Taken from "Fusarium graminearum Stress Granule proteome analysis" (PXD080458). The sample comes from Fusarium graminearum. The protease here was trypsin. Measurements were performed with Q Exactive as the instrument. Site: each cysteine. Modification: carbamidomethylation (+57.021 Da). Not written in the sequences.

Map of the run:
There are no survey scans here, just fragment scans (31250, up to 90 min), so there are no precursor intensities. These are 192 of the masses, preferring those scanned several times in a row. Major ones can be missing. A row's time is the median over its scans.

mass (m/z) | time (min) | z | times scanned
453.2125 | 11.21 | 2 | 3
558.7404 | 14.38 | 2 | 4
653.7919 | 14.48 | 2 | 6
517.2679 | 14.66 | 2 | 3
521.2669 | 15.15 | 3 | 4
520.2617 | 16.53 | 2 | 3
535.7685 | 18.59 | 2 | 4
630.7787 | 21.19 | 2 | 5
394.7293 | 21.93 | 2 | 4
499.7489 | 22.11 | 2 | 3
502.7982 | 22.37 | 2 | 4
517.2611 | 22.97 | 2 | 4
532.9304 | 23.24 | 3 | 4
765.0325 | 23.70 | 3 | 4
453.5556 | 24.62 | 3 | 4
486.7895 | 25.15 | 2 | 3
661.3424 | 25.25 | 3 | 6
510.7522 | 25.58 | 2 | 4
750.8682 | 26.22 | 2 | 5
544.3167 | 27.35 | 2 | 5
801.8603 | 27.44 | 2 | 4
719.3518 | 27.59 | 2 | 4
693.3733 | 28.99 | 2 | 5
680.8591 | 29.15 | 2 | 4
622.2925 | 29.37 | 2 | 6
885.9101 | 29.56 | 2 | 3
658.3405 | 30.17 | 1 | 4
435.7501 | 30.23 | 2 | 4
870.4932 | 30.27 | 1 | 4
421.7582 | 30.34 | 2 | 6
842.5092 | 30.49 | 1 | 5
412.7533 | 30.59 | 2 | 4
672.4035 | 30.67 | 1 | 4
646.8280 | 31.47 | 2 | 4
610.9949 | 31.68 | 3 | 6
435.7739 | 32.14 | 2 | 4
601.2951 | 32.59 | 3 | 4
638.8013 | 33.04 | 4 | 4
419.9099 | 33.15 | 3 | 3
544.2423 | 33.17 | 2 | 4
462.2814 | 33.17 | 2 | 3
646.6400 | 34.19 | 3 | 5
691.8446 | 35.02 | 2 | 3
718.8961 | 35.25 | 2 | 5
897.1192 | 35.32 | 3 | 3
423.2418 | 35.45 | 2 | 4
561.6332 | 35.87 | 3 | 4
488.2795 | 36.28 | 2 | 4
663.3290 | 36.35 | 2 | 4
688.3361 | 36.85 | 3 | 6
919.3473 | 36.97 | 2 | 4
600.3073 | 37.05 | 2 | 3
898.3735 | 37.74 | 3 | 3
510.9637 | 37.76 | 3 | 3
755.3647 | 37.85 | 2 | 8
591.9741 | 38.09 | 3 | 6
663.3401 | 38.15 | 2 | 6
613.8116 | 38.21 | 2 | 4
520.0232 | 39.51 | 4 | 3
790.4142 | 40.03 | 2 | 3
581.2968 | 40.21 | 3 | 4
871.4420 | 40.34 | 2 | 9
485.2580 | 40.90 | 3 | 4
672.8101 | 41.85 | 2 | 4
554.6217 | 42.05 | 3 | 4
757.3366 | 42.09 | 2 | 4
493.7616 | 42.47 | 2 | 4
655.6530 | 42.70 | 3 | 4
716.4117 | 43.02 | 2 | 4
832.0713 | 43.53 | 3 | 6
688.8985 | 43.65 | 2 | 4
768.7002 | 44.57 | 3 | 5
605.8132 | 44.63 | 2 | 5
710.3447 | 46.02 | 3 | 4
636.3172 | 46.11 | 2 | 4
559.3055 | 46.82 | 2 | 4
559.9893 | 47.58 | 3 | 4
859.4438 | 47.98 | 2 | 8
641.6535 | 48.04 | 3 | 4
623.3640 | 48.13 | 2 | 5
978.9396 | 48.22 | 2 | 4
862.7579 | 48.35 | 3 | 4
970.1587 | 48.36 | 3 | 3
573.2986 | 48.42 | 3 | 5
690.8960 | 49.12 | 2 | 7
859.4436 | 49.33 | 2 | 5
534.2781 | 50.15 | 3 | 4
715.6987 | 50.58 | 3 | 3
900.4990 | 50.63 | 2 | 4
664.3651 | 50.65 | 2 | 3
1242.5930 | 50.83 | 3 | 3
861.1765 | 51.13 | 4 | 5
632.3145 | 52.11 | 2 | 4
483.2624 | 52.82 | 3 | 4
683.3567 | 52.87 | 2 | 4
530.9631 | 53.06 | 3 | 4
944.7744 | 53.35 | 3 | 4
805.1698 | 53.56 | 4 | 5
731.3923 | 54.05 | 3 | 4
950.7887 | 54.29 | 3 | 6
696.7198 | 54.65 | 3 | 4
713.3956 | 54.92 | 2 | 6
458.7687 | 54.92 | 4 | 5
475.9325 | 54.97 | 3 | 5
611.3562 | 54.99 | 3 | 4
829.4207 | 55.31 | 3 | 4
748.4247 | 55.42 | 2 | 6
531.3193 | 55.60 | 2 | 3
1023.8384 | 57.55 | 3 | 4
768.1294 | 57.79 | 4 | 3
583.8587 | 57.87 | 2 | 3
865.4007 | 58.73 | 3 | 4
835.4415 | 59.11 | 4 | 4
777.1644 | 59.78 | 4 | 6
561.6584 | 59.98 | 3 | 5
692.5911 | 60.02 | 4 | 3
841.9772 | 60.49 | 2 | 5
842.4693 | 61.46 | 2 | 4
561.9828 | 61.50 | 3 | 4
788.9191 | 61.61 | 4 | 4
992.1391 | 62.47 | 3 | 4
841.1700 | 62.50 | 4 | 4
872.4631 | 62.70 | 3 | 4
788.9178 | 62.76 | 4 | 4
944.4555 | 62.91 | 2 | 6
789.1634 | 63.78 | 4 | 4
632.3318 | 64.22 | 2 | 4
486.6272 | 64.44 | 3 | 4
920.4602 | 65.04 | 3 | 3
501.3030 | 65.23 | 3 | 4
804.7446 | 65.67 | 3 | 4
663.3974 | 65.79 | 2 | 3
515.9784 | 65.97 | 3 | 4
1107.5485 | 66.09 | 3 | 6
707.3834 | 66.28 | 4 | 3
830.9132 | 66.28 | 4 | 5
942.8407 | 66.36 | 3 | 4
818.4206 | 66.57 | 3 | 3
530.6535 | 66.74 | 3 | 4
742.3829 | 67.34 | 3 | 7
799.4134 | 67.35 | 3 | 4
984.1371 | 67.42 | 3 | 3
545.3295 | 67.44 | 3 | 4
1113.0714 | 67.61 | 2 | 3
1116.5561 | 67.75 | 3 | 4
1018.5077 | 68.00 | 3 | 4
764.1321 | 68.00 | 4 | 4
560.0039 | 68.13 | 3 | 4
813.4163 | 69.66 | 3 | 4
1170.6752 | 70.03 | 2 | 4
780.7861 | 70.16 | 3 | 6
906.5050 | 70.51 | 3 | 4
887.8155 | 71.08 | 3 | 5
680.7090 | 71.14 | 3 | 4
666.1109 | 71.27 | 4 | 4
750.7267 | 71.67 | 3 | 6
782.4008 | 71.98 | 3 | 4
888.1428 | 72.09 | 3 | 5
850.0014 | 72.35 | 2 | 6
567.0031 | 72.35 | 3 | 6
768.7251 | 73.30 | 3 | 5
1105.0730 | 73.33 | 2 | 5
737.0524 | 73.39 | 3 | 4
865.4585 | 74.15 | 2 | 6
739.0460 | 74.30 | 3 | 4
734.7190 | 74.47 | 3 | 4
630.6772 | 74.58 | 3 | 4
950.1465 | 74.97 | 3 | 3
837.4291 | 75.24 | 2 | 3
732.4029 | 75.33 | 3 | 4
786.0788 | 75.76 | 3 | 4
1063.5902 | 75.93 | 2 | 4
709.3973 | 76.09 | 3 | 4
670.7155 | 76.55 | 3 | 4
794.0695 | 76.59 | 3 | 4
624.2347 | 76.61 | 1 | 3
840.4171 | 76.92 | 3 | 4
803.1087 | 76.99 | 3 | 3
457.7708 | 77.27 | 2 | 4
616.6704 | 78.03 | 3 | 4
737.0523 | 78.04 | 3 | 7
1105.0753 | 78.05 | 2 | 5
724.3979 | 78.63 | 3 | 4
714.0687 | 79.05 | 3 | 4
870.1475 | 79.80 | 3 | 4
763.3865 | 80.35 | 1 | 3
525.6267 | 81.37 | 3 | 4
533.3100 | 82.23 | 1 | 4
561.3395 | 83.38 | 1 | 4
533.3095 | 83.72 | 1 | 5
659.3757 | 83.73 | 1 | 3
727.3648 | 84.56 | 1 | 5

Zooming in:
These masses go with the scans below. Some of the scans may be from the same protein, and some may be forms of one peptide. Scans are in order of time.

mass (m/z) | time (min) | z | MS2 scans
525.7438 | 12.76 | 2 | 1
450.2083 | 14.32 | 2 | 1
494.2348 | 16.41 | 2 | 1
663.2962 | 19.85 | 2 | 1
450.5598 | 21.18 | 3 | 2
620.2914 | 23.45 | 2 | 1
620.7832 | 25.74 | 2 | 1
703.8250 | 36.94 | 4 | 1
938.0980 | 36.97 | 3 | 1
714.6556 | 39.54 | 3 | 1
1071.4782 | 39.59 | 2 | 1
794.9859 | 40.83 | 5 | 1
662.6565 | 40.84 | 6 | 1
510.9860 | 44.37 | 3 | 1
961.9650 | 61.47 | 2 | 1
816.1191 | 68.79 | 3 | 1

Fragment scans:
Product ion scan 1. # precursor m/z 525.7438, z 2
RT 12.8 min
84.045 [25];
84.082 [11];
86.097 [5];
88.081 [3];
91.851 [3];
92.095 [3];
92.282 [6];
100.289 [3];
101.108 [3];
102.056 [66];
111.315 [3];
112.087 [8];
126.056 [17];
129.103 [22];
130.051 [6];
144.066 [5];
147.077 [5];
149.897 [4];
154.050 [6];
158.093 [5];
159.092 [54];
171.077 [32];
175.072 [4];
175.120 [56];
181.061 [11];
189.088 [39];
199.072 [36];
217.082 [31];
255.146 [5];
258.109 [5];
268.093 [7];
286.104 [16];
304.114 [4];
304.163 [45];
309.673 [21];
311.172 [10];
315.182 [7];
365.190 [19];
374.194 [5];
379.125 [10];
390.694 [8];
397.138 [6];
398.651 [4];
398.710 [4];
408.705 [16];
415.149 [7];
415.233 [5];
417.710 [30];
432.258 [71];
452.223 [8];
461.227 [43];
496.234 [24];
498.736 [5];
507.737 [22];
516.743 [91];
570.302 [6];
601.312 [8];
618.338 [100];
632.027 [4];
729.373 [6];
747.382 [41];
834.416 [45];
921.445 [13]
Peptide call: ESSEWKER - secure
Source protein: RanBD1 domain-containing protein (FUG_LOCUS133134, A0A4E9DW41, Gibberella zeae)
Peak identities: y1 175.12; y2 304.16; y3 432.26; y4 618.34; y4 2+ 309.67; y5 747.38; y5 2+ 374.19; y6 834.42; y6 2+ 417.71; y7 921.45; y7 2+ 461.23; b2 217.08; b3 304.11; y1-NH3 158.09; y3-NH3 415.23; y4-NH3 601.31; y5-H2O 729.37; y5-H2O 2+ 365.19; y6-H2O 2+ 408.71; y7-H2O 2+ 452.22; b2-H2O 199.07; b3-H2O 286.10; b4-H2O 415.15; a1 102.06; a2 189.09; prec-H2O 2+ 516.74; internal-SS-CO 147.08; internal-SS 175.07; internal-WK 315.18; immonium E-H2O 84.05; immonium K-NH3 84.08; immonium K 101.11; immonium R-NH3 112.09; immonium W 159.09

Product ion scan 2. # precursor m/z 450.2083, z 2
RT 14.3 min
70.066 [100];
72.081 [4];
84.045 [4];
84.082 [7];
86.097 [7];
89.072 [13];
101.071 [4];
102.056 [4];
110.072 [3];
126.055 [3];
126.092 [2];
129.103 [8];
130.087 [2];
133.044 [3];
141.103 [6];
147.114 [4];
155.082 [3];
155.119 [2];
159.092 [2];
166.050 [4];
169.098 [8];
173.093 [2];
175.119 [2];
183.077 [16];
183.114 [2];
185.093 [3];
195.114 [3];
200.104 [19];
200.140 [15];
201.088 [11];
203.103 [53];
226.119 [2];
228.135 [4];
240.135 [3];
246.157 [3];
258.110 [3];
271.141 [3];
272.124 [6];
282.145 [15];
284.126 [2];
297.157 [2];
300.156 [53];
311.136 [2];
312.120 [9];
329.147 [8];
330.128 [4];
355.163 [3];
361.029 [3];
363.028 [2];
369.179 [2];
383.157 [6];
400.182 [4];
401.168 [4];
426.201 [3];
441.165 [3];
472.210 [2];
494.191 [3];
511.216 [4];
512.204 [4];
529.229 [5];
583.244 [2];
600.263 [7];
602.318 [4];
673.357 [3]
Peptide call: AQEAEAPPS - secure
Source protein: RanBD1 domain-containing protein (FUG_LOCUS133134, A0A4E9DW41, Gibberella zeae)
Peak identities: y2 203.10; y3 300.16; b2 200.10; b3 329.15; b4 400.18; b5 529.23; b6 600.26; y2-H2O 185.09; y3-H2O 282.15; b2-NH3 183.08; b3-H2O 311.14; b3-NH3 312.12; b4-NH3 383.16; b5-H2O 511.22; b5-NH3 512.20; b6-NH3 583.24; internal-AP-CO 141.10; internal-AP 169.10; internal-EA-CO 173.09; internal-PP 195.11; internal-EA 201.09; internal-QE 258.11; internal-AEA 272.12; internal-EAE 330.13; internal-AEAP 369.18; internal-EAEA 401.17; immonium P 70.07; immonium E-H2O 84.05; immonium Q 101.07; immonium E 102.06

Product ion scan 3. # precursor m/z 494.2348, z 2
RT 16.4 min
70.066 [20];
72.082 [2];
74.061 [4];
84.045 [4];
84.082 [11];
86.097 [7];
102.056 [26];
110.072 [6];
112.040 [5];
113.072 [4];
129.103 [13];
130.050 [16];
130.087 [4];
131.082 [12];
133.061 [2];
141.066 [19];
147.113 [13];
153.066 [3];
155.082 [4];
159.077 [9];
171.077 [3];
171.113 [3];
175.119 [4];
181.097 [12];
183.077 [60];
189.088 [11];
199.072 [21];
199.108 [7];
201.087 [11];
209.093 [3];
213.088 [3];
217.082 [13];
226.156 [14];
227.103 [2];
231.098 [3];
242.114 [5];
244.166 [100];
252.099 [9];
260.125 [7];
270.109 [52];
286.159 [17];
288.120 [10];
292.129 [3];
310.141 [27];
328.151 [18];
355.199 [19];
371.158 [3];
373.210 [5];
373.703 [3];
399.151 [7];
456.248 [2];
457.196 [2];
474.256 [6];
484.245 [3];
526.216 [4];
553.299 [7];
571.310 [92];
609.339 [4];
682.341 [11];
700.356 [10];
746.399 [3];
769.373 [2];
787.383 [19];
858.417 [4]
Peptide call: [+42.0106]-SASEPTEPK - secure
Source protein: RanBD1 domain-containing protein (FUG_LOCUS133134, A0A4E9DW41, Gibberella zeae)
Peak identities: y1 147.11; y2 244.17; y3 373.21; y4 474.26; y5 571.31; y5 2+ 286.16; y6 700.36; y7 787.38; y8 858.42; b1 130.05; b2 201.09; b3 288.12; y1-H2O 129.10; y1-NH3 130.09; y2-H2O 226.16; y3-H2O 355.20; y4-H2O 456.25; y5-H2O 553.30; y6-H2O 682.34; y7-H2O 769.37; b2-H2O 183.08; b3-H2O 270.11; b4-H2O 399.15; a1 102.06; a3 260.13; internal-AS-CO 131.08; internal-AS-H2O 141.07; internal-AS 159.08; internal-PT-CO 171.11; internal-PT-H2O 181.10; internal-SE-CO 189.09; internal-SE-H2O 199.07; internal-PT 199.11; internal-EP-H2O 209.09; internal-TE-H2O 213.09; internal-SE 217.08; internal-EP 227.10; internal-TE 231.10; internal-EPT-H2O 310.14; internal-EPT 328.15; internal-EPTE 457.20; immonium P 70.07; immonium T 74.06; immonium E-H2O 84.05; immonium K-NH3 84.08

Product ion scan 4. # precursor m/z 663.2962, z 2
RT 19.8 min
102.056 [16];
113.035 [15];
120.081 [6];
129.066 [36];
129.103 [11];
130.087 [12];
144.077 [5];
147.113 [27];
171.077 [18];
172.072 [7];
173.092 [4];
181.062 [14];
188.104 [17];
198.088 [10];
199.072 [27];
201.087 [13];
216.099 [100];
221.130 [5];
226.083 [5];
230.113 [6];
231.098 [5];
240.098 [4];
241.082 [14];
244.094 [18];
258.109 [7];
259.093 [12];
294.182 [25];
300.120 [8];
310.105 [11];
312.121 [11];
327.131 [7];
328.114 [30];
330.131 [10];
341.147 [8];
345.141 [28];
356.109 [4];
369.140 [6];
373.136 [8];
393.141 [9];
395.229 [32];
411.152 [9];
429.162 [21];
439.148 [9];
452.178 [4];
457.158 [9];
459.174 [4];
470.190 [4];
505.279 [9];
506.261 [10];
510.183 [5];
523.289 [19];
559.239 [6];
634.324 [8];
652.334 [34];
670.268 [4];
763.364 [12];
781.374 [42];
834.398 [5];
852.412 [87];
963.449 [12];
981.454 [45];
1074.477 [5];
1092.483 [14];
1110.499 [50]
Peptide call: TNEEAEEQTFK - secure
Source protein: RanBD1 domain-containing protein (FUG_LOCUS133134, A0A4E9DW41, Gibberella zeae)
Peak identities: y1 147.11; y2 294.18; y3 395.23; y4 523.29; y5 652.33; y6 781.37; y7 852.41; y8 981.45; y9 1110.50; b2 216.10; b3 345.14; y1-H2O 129.10; y1-NH3 130.09; y4-H2O 505.28; y4-NH3 506.26; y5-H2O 634.32; y6-H2O 763.36; y7-H2O 834.40; y8-H2O 963.45; y9-H2O 1092.48; b2-H2O 198.09; b2-NH3 199.07; b3-H2O 327.13; b3-NH3 328.11; b4-NH3 457.16; a2 188.10; internal-EA-CO 173.09; internal-EA 201.09; internal-NE-H2O 226.08; internal-QT 230.11; internal-EE-CO 231.10; internal-EQ-H2O 240.10; internal-EE-H2O 241.08; internal-NE 244.09; internal-EQ 258.11; internal-EE 259.09; internal-EEA-H2O 312.12; internal-EEA 330.13; internal-NEE 373.14; internal-EEAE 459.17; immonium E 102.06; immonium F 120.08

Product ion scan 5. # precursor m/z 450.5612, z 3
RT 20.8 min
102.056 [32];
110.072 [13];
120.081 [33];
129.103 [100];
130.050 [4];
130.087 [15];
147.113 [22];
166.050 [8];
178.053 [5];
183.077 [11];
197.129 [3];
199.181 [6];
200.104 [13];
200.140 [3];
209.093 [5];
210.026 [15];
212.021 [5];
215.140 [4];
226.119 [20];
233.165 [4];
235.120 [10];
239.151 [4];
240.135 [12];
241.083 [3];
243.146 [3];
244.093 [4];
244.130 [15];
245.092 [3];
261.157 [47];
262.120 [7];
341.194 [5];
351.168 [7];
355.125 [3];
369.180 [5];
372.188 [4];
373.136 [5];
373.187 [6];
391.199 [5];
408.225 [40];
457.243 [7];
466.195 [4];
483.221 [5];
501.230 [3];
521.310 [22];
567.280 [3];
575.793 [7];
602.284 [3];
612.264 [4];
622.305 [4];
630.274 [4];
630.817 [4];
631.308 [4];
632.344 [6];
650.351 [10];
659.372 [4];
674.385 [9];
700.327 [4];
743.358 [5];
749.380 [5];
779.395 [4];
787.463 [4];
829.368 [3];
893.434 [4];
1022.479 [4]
Peptide call: AQKENEEIFNK - secure
Source protein: RanBD1 domain-containing protein (FUG_LOCUS133134, A0A4E9DW41, Gibberella zeae)
Peak identities: y1 147.11; y2 261.16; y3 408.23; y4 521.31; y5 650.35; y6 779.40; y7 893.43; y8 1022.48; y9 2+ 575.79; b2 200.10; b4 457.24; b6 700.33; b7 829.37; b10 2+ 602.28; y1-H2O 129.10; y1-NH3 130.09; y2-H2O 243.15; y2-NH3 244.13; y3-NH3 391.20; y5-H2O 632.34; y9-NH3 2+ 567.28; y10-H2O 2+ 630.82; y10-NH3 2+ 631.31; b2-NH3 183.08; internal-EN 244.09; internal-FN 262.12; internal-ENE-H2O 355.13; internal-KEN 372.19; internal-ENE 373.14; internal-KENE 501.23; immonium E 102.06; immonium F 120.08

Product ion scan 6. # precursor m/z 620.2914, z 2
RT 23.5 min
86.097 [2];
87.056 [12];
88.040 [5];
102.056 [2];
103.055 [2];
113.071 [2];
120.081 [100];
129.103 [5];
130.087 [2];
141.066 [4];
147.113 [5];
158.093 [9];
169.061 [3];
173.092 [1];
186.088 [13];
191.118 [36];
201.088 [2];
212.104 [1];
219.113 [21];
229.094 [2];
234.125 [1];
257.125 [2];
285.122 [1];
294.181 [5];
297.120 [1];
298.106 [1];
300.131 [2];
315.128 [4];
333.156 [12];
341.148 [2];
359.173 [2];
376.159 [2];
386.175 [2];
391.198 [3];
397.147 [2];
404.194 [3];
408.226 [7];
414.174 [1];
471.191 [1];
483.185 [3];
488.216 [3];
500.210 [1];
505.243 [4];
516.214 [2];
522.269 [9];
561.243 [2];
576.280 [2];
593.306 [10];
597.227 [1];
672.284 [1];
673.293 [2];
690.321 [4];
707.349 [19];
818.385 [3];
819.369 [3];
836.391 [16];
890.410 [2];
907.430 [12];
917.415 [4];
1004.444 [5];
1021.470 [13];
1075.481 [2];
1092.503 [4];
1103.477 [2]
Peptide call: FANAENANNFK - secure
Source protein: RanBD1 domain-containing protein (FUG_LOCUS133134, A0A4E9DW41, Gibberella zeae)
Peak identities: y1 147.11; y2 294.18; y3 408.23; y4 522.27; y5 593.31; y6 707.35; y7 836.39; y8 907.43; y9 1021.47; y10 1092.50; b2 219.11; b3 333.16; b4 404.19; y1-H2O 129.10; y1-NH3 130.09; y3-NH3 391.20; y4-NH3 505.24; y5-NH3 576.28; y6-NH3 690.32; y7-H2O 818.39; y7-NH3 819.37; y8-NH3 890.41; y9-NH3 1004.44; y10-NH3 1075.48; b5-NH3 516.21; a2 191.12; internal-AN-CO 158.09; internal-AE-CO 173.09; internal-AN 186.09; internal-AE 201.09; internal-NN 229.09; internal-ANA 257.13; internal-NAE-H2O 297.12; internal-NAN 300.13; internal-NAE 315.13; internal-NANN 414.17; immonium N 87.06; immonium E 102.06; immonium F 120.08

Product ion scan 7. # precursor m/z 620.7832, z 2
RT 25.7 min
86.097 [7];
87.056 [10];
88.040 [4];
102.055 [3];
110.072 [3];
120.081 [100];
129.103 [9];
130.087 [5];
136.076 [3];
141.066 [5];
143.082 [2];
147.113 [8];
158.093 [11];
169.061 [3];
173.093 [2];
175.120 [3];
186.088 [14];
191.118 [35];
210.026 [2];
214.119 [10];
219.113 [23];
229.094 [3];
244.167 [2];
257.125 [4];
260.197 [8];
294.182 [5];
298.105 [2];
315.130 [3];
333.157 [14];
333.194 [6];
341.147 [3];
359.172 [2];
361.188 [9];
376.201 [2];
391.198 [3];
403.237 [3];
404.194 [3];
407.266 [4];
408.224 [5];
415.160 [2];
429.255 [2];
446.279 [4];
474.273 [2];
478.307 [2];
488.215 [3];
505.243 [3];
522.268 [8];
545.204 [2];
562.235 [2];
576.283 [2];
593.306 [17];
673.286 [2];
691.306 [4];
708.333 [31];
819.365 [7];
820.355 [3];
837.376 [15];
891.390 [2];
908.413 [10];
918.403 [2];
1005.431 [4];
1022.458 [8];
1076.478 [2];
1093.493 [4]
Relative to scan 6, this peptide measures about 0.98 Da heavier. Shared peaks include scan 6's b2, b3, b4, y1, y2, y3, y4 and y5. Moved by the same mass: that scan's y6 to 708.33, y7 to 837.38, y8 to 908.41, y9 to 1022.46, y10 to 1093.49.
Peptide call: FANAEN[+0.9840]ANNFK - secure
Source protein: RanBD1 domain-containing protein (FUG_LOCUS133134, A0A4E9DW41, Gibberella zeae)
Peak identities: y1 147.11; y2 294.18; y3 408.22; y4 522.27; y5 593.31; y6 708.33; y7 837.38; y8 908.41; y9 1022.46; y10 1093.49; b2 219.11; b3 333.16; b4 404.19; y1-H2O 129.10; y1-NH3 130.09; y3-NH3 391.20; y4-NH3 505.24; y5-NH3 576.28; y6-NH3 691.31; y7-H2O 819.37; y7-NH3 820.36; y8-NH3 891.39; y9-NH3 1005.43; a2 191.12; a4 376.20; internal-AN-CO 158.09; internal-AN 186.09; internal-NN 229.09; internal-ANA 257.13; internal-NAE 315.13; internal-N[+0.9840]ANN 415.16; immonium N 87.06; immonium E 102.06; immonium F 120.08

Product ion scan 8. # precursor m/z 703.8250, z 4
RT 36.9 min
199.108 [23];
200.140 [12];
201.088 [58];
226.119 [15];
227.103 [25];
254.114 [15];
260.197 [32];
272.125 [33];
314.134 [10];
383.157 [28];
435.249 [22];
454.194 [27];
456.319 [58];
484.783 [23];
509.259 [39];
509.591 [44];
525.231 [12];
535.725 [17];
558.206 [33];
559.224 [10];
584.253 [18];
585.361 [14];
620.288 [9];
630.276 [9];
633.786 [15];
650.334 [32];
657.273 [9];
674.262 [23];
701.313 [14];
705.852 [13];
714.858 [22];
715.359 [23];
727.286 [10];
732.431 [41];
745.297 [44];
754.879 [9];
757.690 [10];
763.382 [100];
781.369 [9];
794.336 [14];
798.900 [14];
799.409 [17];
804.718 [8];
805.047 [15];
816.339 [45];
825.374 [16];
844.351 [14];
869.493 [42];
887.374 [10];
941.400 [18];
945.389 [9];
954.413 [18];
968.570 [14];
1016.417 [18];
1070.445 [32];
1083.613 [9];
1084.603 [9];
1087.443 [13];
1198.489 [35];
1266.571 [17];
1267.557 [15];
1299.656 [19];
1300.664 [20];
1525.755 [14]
Peptide call: EAAEAAKGDEEDAPESEDVHFEPVIK - secure
Source protein: RanBD1 domain-containing protein (FUG_LOCUS133134, A0A4E9DW41, Gibberella zeae)
Peak identities: y2 260.20; y4 456.32; y5 585.36; y6 732.43; y7 869.49; y7 2+ 435.25; y8 2+ 484.78; y11 1299.66; y11 2+ 650.33; y12 2+ 714.86; y13 1525.76; y13 2+ 763.38; y13 3+ 509.26; y14 2+ 798.90; y22 3+ 804.72; b2 201.09; b3 272.13; y12-H2O 2+ 705.85; b3-H2O 254.11; b4-H2O 383.16; b5-H2O 454.19; b6-H2O 525.23; b9-H2O 825.37; b10-H2O 954.41; b12-H2O 1198.49; internal-PE-CO 199.11; internal-AK 200.14; internal-PE 227.10; internal-PES 314.13; internal-PESED 558.21; internal-PESEDV 657.27; y13 3+ isotope 509.59; y12 2+ isotope 715.36; y22 3+ isotope 805.05; y11 isotope 1300.66

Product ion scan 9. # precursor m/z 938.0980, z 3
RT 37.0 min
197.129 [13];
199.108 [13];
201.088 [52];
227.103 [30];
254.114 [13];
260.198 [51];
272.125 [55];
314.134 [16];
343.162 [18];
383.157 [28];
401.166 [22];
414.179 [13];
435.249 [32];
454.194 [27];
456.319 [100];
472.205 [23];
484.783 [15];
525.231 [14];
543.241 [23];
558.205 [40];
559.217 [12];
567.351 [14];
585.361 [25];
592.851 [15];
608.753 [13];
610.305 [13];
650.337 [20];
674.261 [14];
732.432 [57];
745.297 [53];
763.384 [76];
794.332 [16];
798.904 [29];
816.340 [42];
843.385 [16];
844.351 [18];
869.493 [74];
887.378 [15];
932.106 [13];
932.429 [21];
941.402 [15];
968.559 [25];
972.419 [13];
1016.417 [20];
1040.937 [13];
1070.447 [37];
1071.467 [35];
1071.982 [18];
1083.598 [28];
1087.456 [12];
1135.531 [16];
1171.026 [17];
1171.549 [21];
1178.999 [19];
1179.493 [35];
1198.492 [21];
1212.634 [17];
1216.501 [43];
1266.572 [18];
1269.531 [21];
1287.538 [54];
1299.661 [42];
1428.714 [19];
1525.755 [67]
Same neutral mass as scan 8, in a different charge state and at about the same time. The peaks in common include scan 8's y7, y7 2+, y8 2+, y11, y11 2+, y13, y13 2+ and y14 2+.
Peptide call: EAAEAAKGDEEDAPESEDVHFEPVIK - secure
Source protein: RanBD1 domain-containing protein (FUG_LOCUS133134, A0A4E9DW41, Gibberella zeae)
Peak identities: y2 260.20; y4 456.32; y5 585.36; y6 732.43; y7 869.49; y7 2+ 435.25; y8 968.56; y8 2+ 484.78; y9 1083.60; y10 1212.63; y11 1299.66; y11 2+ 650.34; y12 1428.71; y13 1525.76; y13 2+ 763.38; y14 2+ 798.90; y20 2+ 1135.53; b2 201.09; b3 272.13; b4 401.17; b5 472.21; b6 543.24; b9 843.39; b10 972.42; b12 1216.50; b12 2+ 608.75; b13 1287.54; b20 2+ 1040.94; b22 2+ 1179.00; y5-H2O 567.35; b3-H2O 254.11; b4-H2O 383.16; b5-H2O 454.19; b6-H2O 525.23; b12-H2O 1198.49; b13-H2O 1269.53; prec-H2O 3+ 932.11; prec-NH3 3+ 932.43; internal-PV 197.13; internal-PE-CO 199.11; internal-PE 227.10; internal-PES 314.13; internal-AAEA 343.16; internal-HFE 414.18; internal-PESED 558.21; b22 2+ isotope 1179.49

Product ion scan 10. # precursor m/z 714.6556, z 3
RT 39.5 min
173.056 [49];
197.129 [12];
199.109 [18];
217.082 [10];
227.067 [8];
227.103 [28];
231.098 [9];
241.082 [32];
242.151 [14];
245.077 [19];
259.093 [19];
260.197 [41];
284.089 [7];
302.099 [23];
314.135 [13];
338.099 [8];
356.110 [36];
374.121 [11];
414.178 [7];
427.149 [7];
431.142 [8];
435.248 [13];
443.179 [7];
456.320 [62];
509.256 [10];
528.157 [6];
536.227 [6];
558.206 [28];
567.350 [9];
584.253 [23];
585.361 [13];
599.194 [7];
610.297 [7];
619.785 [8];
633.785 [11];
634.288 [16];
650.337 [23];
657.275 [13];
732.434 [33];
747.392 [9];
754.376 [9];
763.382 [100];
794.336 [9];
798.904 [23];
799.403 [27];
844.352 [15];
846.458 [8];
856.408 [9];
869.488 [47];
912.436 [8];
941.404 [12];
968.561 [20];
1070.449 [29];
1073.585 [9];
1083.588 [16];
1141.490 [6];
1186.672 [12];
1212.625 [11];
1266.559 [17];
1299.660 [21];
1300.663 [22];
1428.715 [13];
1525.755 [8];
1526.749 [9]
Relative to scan 8, the neutral mass is about 670.33 Da lighter. The peaks in common include that scan's y6, y7, y7 2+, y11, y11 2+, y13, y13 2+ and y14 2+.
Peptide call: GDEEDAPESEDVHFEPVIK - secure
Source protein: RanBD1 domain-containing protein (FUG_LOCUS133134, A0A4E9DW41, Gibberella zeae)
Peak identities: y2 260.20; y4 456.32; y5 585.36; y6 732.43; y7 869.49; y7 2+ 435.25; y8 968.56; y9 1083.59; y10 1212.63; y11 1299.66; y11 2+ 650.34; y12 1428.72; y13 1525.76; y13 2+ 763.38; y14 2+ 798.90; y15 2+ 856.41; b2 173.06; b3 302.10; b4 431.14; y5-H2O 567.35; y13-H2O 2+ 754.38; y16-NH3 2+ 912.44; b3-H2O 284.09; b5-H2O 528.16; b6-H2O 599.19; internal-PV 197.13; internal-PE-CO 199.11; internal-ES 217.08; internal-DE-H2O 227.07; internal-PE 227.10; internal-EE-CO 231.10; internal-EE-H2O 241.08; internal-DE 245.08; internal-EE 259.09; internal-PES 314.14; internal-DEE-H2O 356.11; internal-DEE 374.12; internal-HFE 414.18; internal-PESE 443.18; internal-PESED 558.21; internal-PESEDV 657.28; y14 2+ isotope 799.40; y11 isotope 1300.66; y13 isotope 1526.75

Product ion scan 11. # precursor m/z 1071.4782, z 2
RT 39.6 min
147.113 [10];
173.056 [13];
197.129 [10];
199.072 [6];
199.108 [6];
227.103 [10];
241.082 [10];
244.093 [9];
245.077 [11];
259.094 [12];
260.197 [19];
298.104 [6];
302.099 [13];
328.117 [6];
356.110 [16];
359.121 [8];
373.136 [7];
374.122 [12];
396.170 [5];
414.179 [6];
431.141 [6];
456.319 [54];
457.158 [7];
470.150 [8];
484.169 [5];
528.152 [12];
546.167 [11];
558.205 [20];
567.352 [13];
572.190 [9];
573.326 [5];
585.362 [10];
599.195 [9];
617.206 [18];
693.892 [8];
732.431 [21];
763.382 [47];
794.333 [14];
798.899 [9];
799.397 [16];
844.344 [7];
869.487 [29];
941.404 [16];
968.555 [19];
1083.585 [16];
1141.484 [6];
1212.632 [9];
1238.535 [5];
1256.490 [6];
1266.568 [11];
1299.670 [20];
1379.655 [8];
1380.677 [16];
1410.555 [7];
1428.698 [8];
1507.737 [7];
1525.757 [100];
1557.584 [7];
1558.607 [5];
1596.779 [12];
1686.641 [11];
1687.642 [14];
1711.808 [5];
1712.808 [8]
Same neutral mass as scan 10, in a different charge state and at about the same time. Recurring here: scan 10's y8, y9, y10, y11, y12, y13, y13 2+ and y14 2+.
Peptide call: GDEEDAPESEDVHFEPVIK - secure
Source protein: RanBD1 domain-containing protein (FUG_LOCUS133134, A0A4E9DW41, Gibberella zeae)
Peak identities: y1 147.11; y2 260.20; y4 456.32; y5 585.36; y6 732.43; y7 869.49; y8 968.56; y9 1083.59; y10 1212.63; y11 1299.67; y12 1428.70; y13 1525.76; y13 2+ 763.38; y14 1596.78; y14 2+ 798.90; y15 1711.81; b2 173.06; b3 302.10; b4 431.14; b5 546.17; b6 617.21; b14 1557.58; b15 1686.64; y5-H2O 567.35; y13-H2O 1507.74; b5-H2O 528.15; b6-H2O 599.20; internal-PV 197.13; internal-PE-CO 199.11; internal-PE 227.10; internal-EE-H2O 241.08; internal-DE 245.08; internal-EE 259.09; internal-DEE-H2O 356.11; internal-DEE 374.12; internal-HFE-H2O 396.17; internal-HFE 414.18; internal-PESED 558.21; y14 2+ isotope 799.40; b15 isotope 1687.64; y15 isotope 1712.81

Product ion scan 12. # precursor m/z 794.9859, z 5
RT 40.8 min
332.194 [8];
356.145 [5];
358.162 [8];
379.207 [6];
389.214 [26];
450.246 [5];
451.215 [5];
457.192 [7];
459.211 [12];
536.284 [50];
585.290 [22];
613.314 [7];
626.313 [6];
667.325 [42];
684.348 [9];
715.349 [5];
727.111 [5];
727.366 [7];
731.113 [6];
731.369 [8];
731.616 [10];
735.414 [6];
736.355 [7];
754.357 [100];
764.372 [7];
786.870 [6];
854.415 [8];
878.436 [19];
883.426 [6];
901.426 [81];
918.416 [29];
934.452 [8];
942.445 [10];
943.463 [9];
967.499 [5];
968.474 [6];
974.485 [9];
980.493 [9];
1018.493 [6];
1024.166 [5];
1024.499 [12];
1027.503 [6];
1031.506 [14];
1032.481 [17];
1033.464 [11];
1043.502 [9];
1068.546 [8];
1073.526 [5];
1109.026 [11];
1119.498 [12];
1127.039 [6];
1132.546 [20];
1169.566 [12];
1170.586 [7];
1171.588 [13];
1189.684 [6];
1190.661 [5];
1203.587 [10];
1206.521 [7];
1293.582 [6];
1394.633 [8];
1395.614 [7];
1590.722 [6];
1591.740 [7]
Peptide call: VEETKPEETKPEETKPAEAEKPVTSSSMFSMFGGGAK - secure
Source protein: RanBD1 domain-containing protein (FUG_LOCUS133134, A0A4E9DW41, Gibberella zeae)
Peak identities: y4 332.19; y5 389.21; y6 536.28; y7 667.33; y8 754.36; y9 901.43; y9 2+ 451.22; y10 1032.48; y11 1119.50; y12 1206.52; y13 1293.58; y14 1394.63; y16 1590.72; b3 358.16; b4 459.21; b6 684.35; b8 942.45; b9 1043.50; b10 1171.59; b15 2+ 878.44; b20 2+ 1127.04; b27 3+ 980.49; b28 3+ 1024.17; y8-H2O 736.36; y9-H2O 883.43; y16-H2O 2+ 786.87; b11-NH3 2+ 626.31; b18-NH3 2+ 1018.49; internal-PEE 356.15; internal-PEET 457.19; internal-PEETK 585.29; b28 3+ isotope 1024.50
Probable second peptide in the scan: DGAGSATLSM[+15.9949]AYAGFR [z=2] - y3 379.21; y4 450.25; y5 613.31; y8 918.42; y9 1031.51; y10 1132.55; y11 1203.59

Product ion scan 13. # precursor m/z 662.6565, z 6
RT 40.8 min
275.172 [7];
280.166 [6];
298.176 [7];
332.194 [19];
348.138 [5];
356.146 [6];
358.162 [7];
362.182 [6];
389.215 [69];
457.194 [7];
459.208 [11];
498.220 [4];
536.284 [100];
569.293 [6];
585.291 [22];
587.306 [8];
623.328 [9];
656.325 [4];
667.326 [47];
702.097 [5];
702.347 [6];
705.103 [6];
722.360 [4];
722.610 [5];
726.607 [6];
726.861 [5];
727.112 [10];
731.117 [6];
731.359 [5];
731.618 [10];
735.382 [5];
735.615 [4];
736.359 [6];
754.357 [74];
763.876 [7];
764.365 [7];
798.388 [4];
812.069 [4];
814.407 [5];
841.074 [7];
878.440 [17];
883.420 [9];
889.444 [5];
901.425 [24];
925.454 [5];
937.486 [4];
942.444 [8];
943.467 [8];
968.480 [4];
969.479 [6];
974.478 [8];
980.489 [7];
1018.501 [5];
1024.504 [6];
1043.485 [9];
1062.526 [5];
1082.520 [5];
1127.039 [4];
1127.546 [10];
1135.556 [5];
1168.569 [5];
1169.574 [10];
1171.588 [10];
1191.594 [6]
The same neutral mass as scan 12, in a different charge state and at about the same time. Shared peaks include scan 12's b20 2+, b27 3+, y4, y5, y6, y7, y8 and y9.
Peptide call: VEETKPEETKPEETKPAEAEKPVTSSSMFSMFGGGAK - secure
Source protein: RanBD1 domain-containing protein (FUG_LOCUS133134, A0A4E9DW41, Gibberella zeae)
Peak identities: y3 275.17; y4 332.19; y5 389.22; y6 536.28; y7 667.33; y8 754.36; y9 901.43; b3 358.16; b4 459.21; b5 587.31; b8 942.44; b9 1043.49; b10 1171.59; b15 2+ 878.44; b19 2+ 1062.53; b20 2+ 1127.04; b27 3+ 980.49; y9-H2O 883.42; b5-H2O 569.29; b18-NH3 2+ 1018.50; internal-PVT-H2O 280.17; internal-PVT 298.18; internal-PEE 356.15; internal-PEET 457.19; internal-PAEAE 498.22; internal-PEETK 585.29; b20 2+ isotope 1127.55

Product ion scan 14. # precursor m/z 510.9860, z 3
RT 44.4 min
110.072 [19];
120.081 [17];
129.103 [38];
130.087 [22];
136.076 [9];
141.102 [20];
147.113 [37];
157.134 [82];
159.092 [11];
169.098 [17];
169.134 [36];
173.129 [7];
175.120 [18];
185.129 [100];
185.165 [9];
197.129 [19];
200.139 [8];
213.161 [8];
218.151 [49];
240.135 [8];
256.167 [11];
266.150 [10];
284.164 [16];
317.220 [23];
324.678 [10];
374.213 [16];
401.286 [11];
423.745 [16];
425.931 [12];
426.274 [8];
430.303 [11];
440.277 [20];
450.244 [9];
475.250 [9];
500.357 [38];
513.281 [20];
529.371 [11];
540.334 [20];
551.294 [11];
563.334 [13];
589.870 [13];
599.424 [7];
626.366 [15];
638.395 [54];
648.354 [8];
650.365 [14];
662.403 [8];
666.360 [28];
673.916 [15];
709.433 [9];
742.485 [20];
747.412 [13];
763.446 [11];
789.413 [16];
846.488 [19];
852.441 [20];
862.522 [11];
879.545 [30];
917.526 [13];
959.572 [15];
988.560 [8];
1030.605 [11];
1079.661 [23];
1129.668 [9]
Peptide call: IAAPVSLHNVVIVAK - secure
Source protein: Uncharacterized protein (MDCFG202_LOCUS335293, A0A4U9EZY2, Gibberella zeae)
Peak identities: y1 147.11; y2 218.15; y3 317.22; y4 430.30; y5 529.37; y7 742.49; y8 879.55; y8 2+ 440.28; y10 1079.66; y10 2+ 540.33; y11 2+ 589.87; y12 2+ 638.40; y12 3+ 425.93; y13 2+ 673.92; y14 2+ 709.43; b2 185.13; b3 256.17; y1-H2O 129.10; y1-NH3 130.09; y2-H2O 200.14; y8-NH3 862.52; a2 157.13; internal-AP-CO 141.10; internal-AP 169.10; internal-PV-CO 169.13; internal-VI-CO 185.17; internal-PV 197.13; internal-VI 213.16; internal-AAP 240.14; internal-PVS-H2O 266.15; internal-PVS 284.16; internal-NVVI 426.27; internal-HNVV 450.24; immonium H 110.07

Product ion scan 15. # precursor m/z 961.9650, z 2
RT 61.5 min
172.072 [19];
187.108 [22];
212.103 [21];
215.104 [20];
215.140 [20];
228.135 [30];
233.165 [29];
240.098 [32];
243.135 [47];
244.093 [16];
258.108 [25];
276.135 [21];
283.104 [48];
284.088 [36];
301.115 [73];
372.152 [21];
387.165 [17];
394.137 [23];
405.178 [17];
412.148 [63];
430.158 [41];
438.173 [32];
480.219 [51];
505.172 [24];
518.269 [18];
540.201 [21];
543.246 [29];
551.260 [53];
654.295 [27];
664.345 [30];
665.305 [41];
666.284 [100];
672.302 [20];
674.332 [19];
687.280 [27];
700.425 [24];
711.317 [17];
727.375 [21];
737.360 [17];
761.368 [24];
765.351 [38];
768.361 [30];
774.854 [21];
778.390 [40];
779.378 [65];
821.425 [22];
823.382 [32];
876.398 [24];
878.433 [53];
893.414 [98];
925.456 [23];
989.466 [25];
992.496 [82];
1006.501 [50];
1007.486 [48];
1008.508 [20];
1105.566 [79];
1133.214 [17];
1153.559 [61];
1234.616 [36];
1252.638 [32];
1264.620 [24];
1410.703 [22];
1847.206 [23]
Peptide call: no confident match

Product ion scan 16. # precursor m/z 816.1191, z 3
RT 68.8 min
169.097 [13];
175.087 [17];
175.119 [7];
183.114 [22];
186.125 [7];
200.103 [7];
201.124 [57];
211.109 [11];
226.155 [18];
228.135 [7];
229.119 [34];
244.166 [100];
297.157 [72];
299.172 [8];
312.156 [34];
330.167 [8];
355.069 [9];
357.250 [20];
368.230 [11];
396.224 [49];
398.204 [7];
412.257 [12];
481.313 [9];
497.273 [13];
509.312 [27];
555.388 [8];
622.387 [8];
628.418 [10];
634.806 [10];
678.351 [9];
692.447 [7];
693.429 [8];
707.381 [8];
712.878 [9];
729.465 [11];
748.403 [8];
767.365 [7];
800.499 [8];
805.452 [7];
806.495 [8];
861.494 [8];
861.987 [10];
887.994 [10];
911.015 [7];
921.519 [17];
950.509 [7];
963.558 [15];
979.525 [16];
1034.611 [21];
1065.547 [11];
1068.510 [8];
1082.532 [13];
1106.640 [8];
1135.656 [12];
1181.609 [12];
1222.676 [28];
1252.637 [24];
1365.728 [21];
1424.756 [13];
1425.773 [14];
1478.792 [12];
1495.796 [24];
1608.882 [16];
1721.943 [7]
Peptide call: unknown

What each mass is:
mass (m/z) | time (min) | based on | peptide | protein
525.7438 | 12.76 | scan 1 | ESSEWKER | RanBD1 domain-containing protein (A0A4E9DW41)
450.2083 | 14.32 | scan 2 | AQEAEAPPS | RanBD1 domain-containing protein (A0A4E9DW41)
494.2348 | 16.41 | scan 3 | [+42.0106]-SASEPTEPK | RanBD1 domain-containing protein (A0A4E9DW41)
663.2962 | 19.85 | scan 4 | TNEEAEEQTFK | RanBD1 domain-containing protein (A0A4E9DW41)
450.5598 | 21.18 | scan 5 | AQKENEEIFNK | RanBD1 domain-containing protein (A0A4E9DW41)
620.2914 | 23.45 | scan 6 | FANAENANNFK | RanBD1 domain-containing protein (A0A4E9DW41)
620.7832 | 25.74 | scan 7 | FANAEN[+0.9840]ANNFK | RanBD1 domain-containing protein (A0A4E9DW41)
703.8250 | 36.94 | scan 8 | EAAEAAKGDEEDAPESEDVHFEPVIK | RanBD1 domain-containing protein (A0A4E9DW41)
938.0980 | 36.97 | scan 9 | EAAEAAKGDEEDAPESEDVHFEPVIK | RanBD1 domain-containing protein (A0A4E9DW41)
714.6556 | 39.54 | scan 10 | GDEEDAPESEDVHFEPVIK | RanBD1 domain-containing protein (A0A4E9DW41)
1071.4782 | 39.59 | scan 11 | GDEEDAPESEDVHFEPVIK | RanBD1 domain-containing protein (A0A4E9DW41)
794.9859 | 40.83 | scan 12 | VEETKPEETKPEETKPAEAEKPVTSSSMFSMFGGGAK | RanBD1 domain-containing protein (A0A4E9DW41)
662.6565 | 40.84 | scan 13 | VEETKPEETKPEETKPAEAEKPVTSSSMFSMFGGGAK | RanBD1 domain-containing protein (A0A4E9DW41)
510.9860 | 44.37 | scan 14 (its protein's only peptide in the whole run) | IAAPVSLHNVVIVAK | Uncharacterized protein (A0A4U9EZY2) (rests on one peptide)
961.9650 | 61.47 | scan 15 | unlabelled | -
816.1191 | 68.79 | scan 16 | unlabelled | -

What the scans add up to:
- Scans 1, 2, 3, 4, 5, 6, 7, 8, 9, 10, 11, 12 and 13: 9 peptides of RanBD1 domain-containing protein (FUG_LOCUS133134, A0A4E9DW41, Gibberella zeae). These scans cover residues 2-10, 16-52, 73-98, 107-117, 128-135, 207-217 and 223-242 of its 242 residues.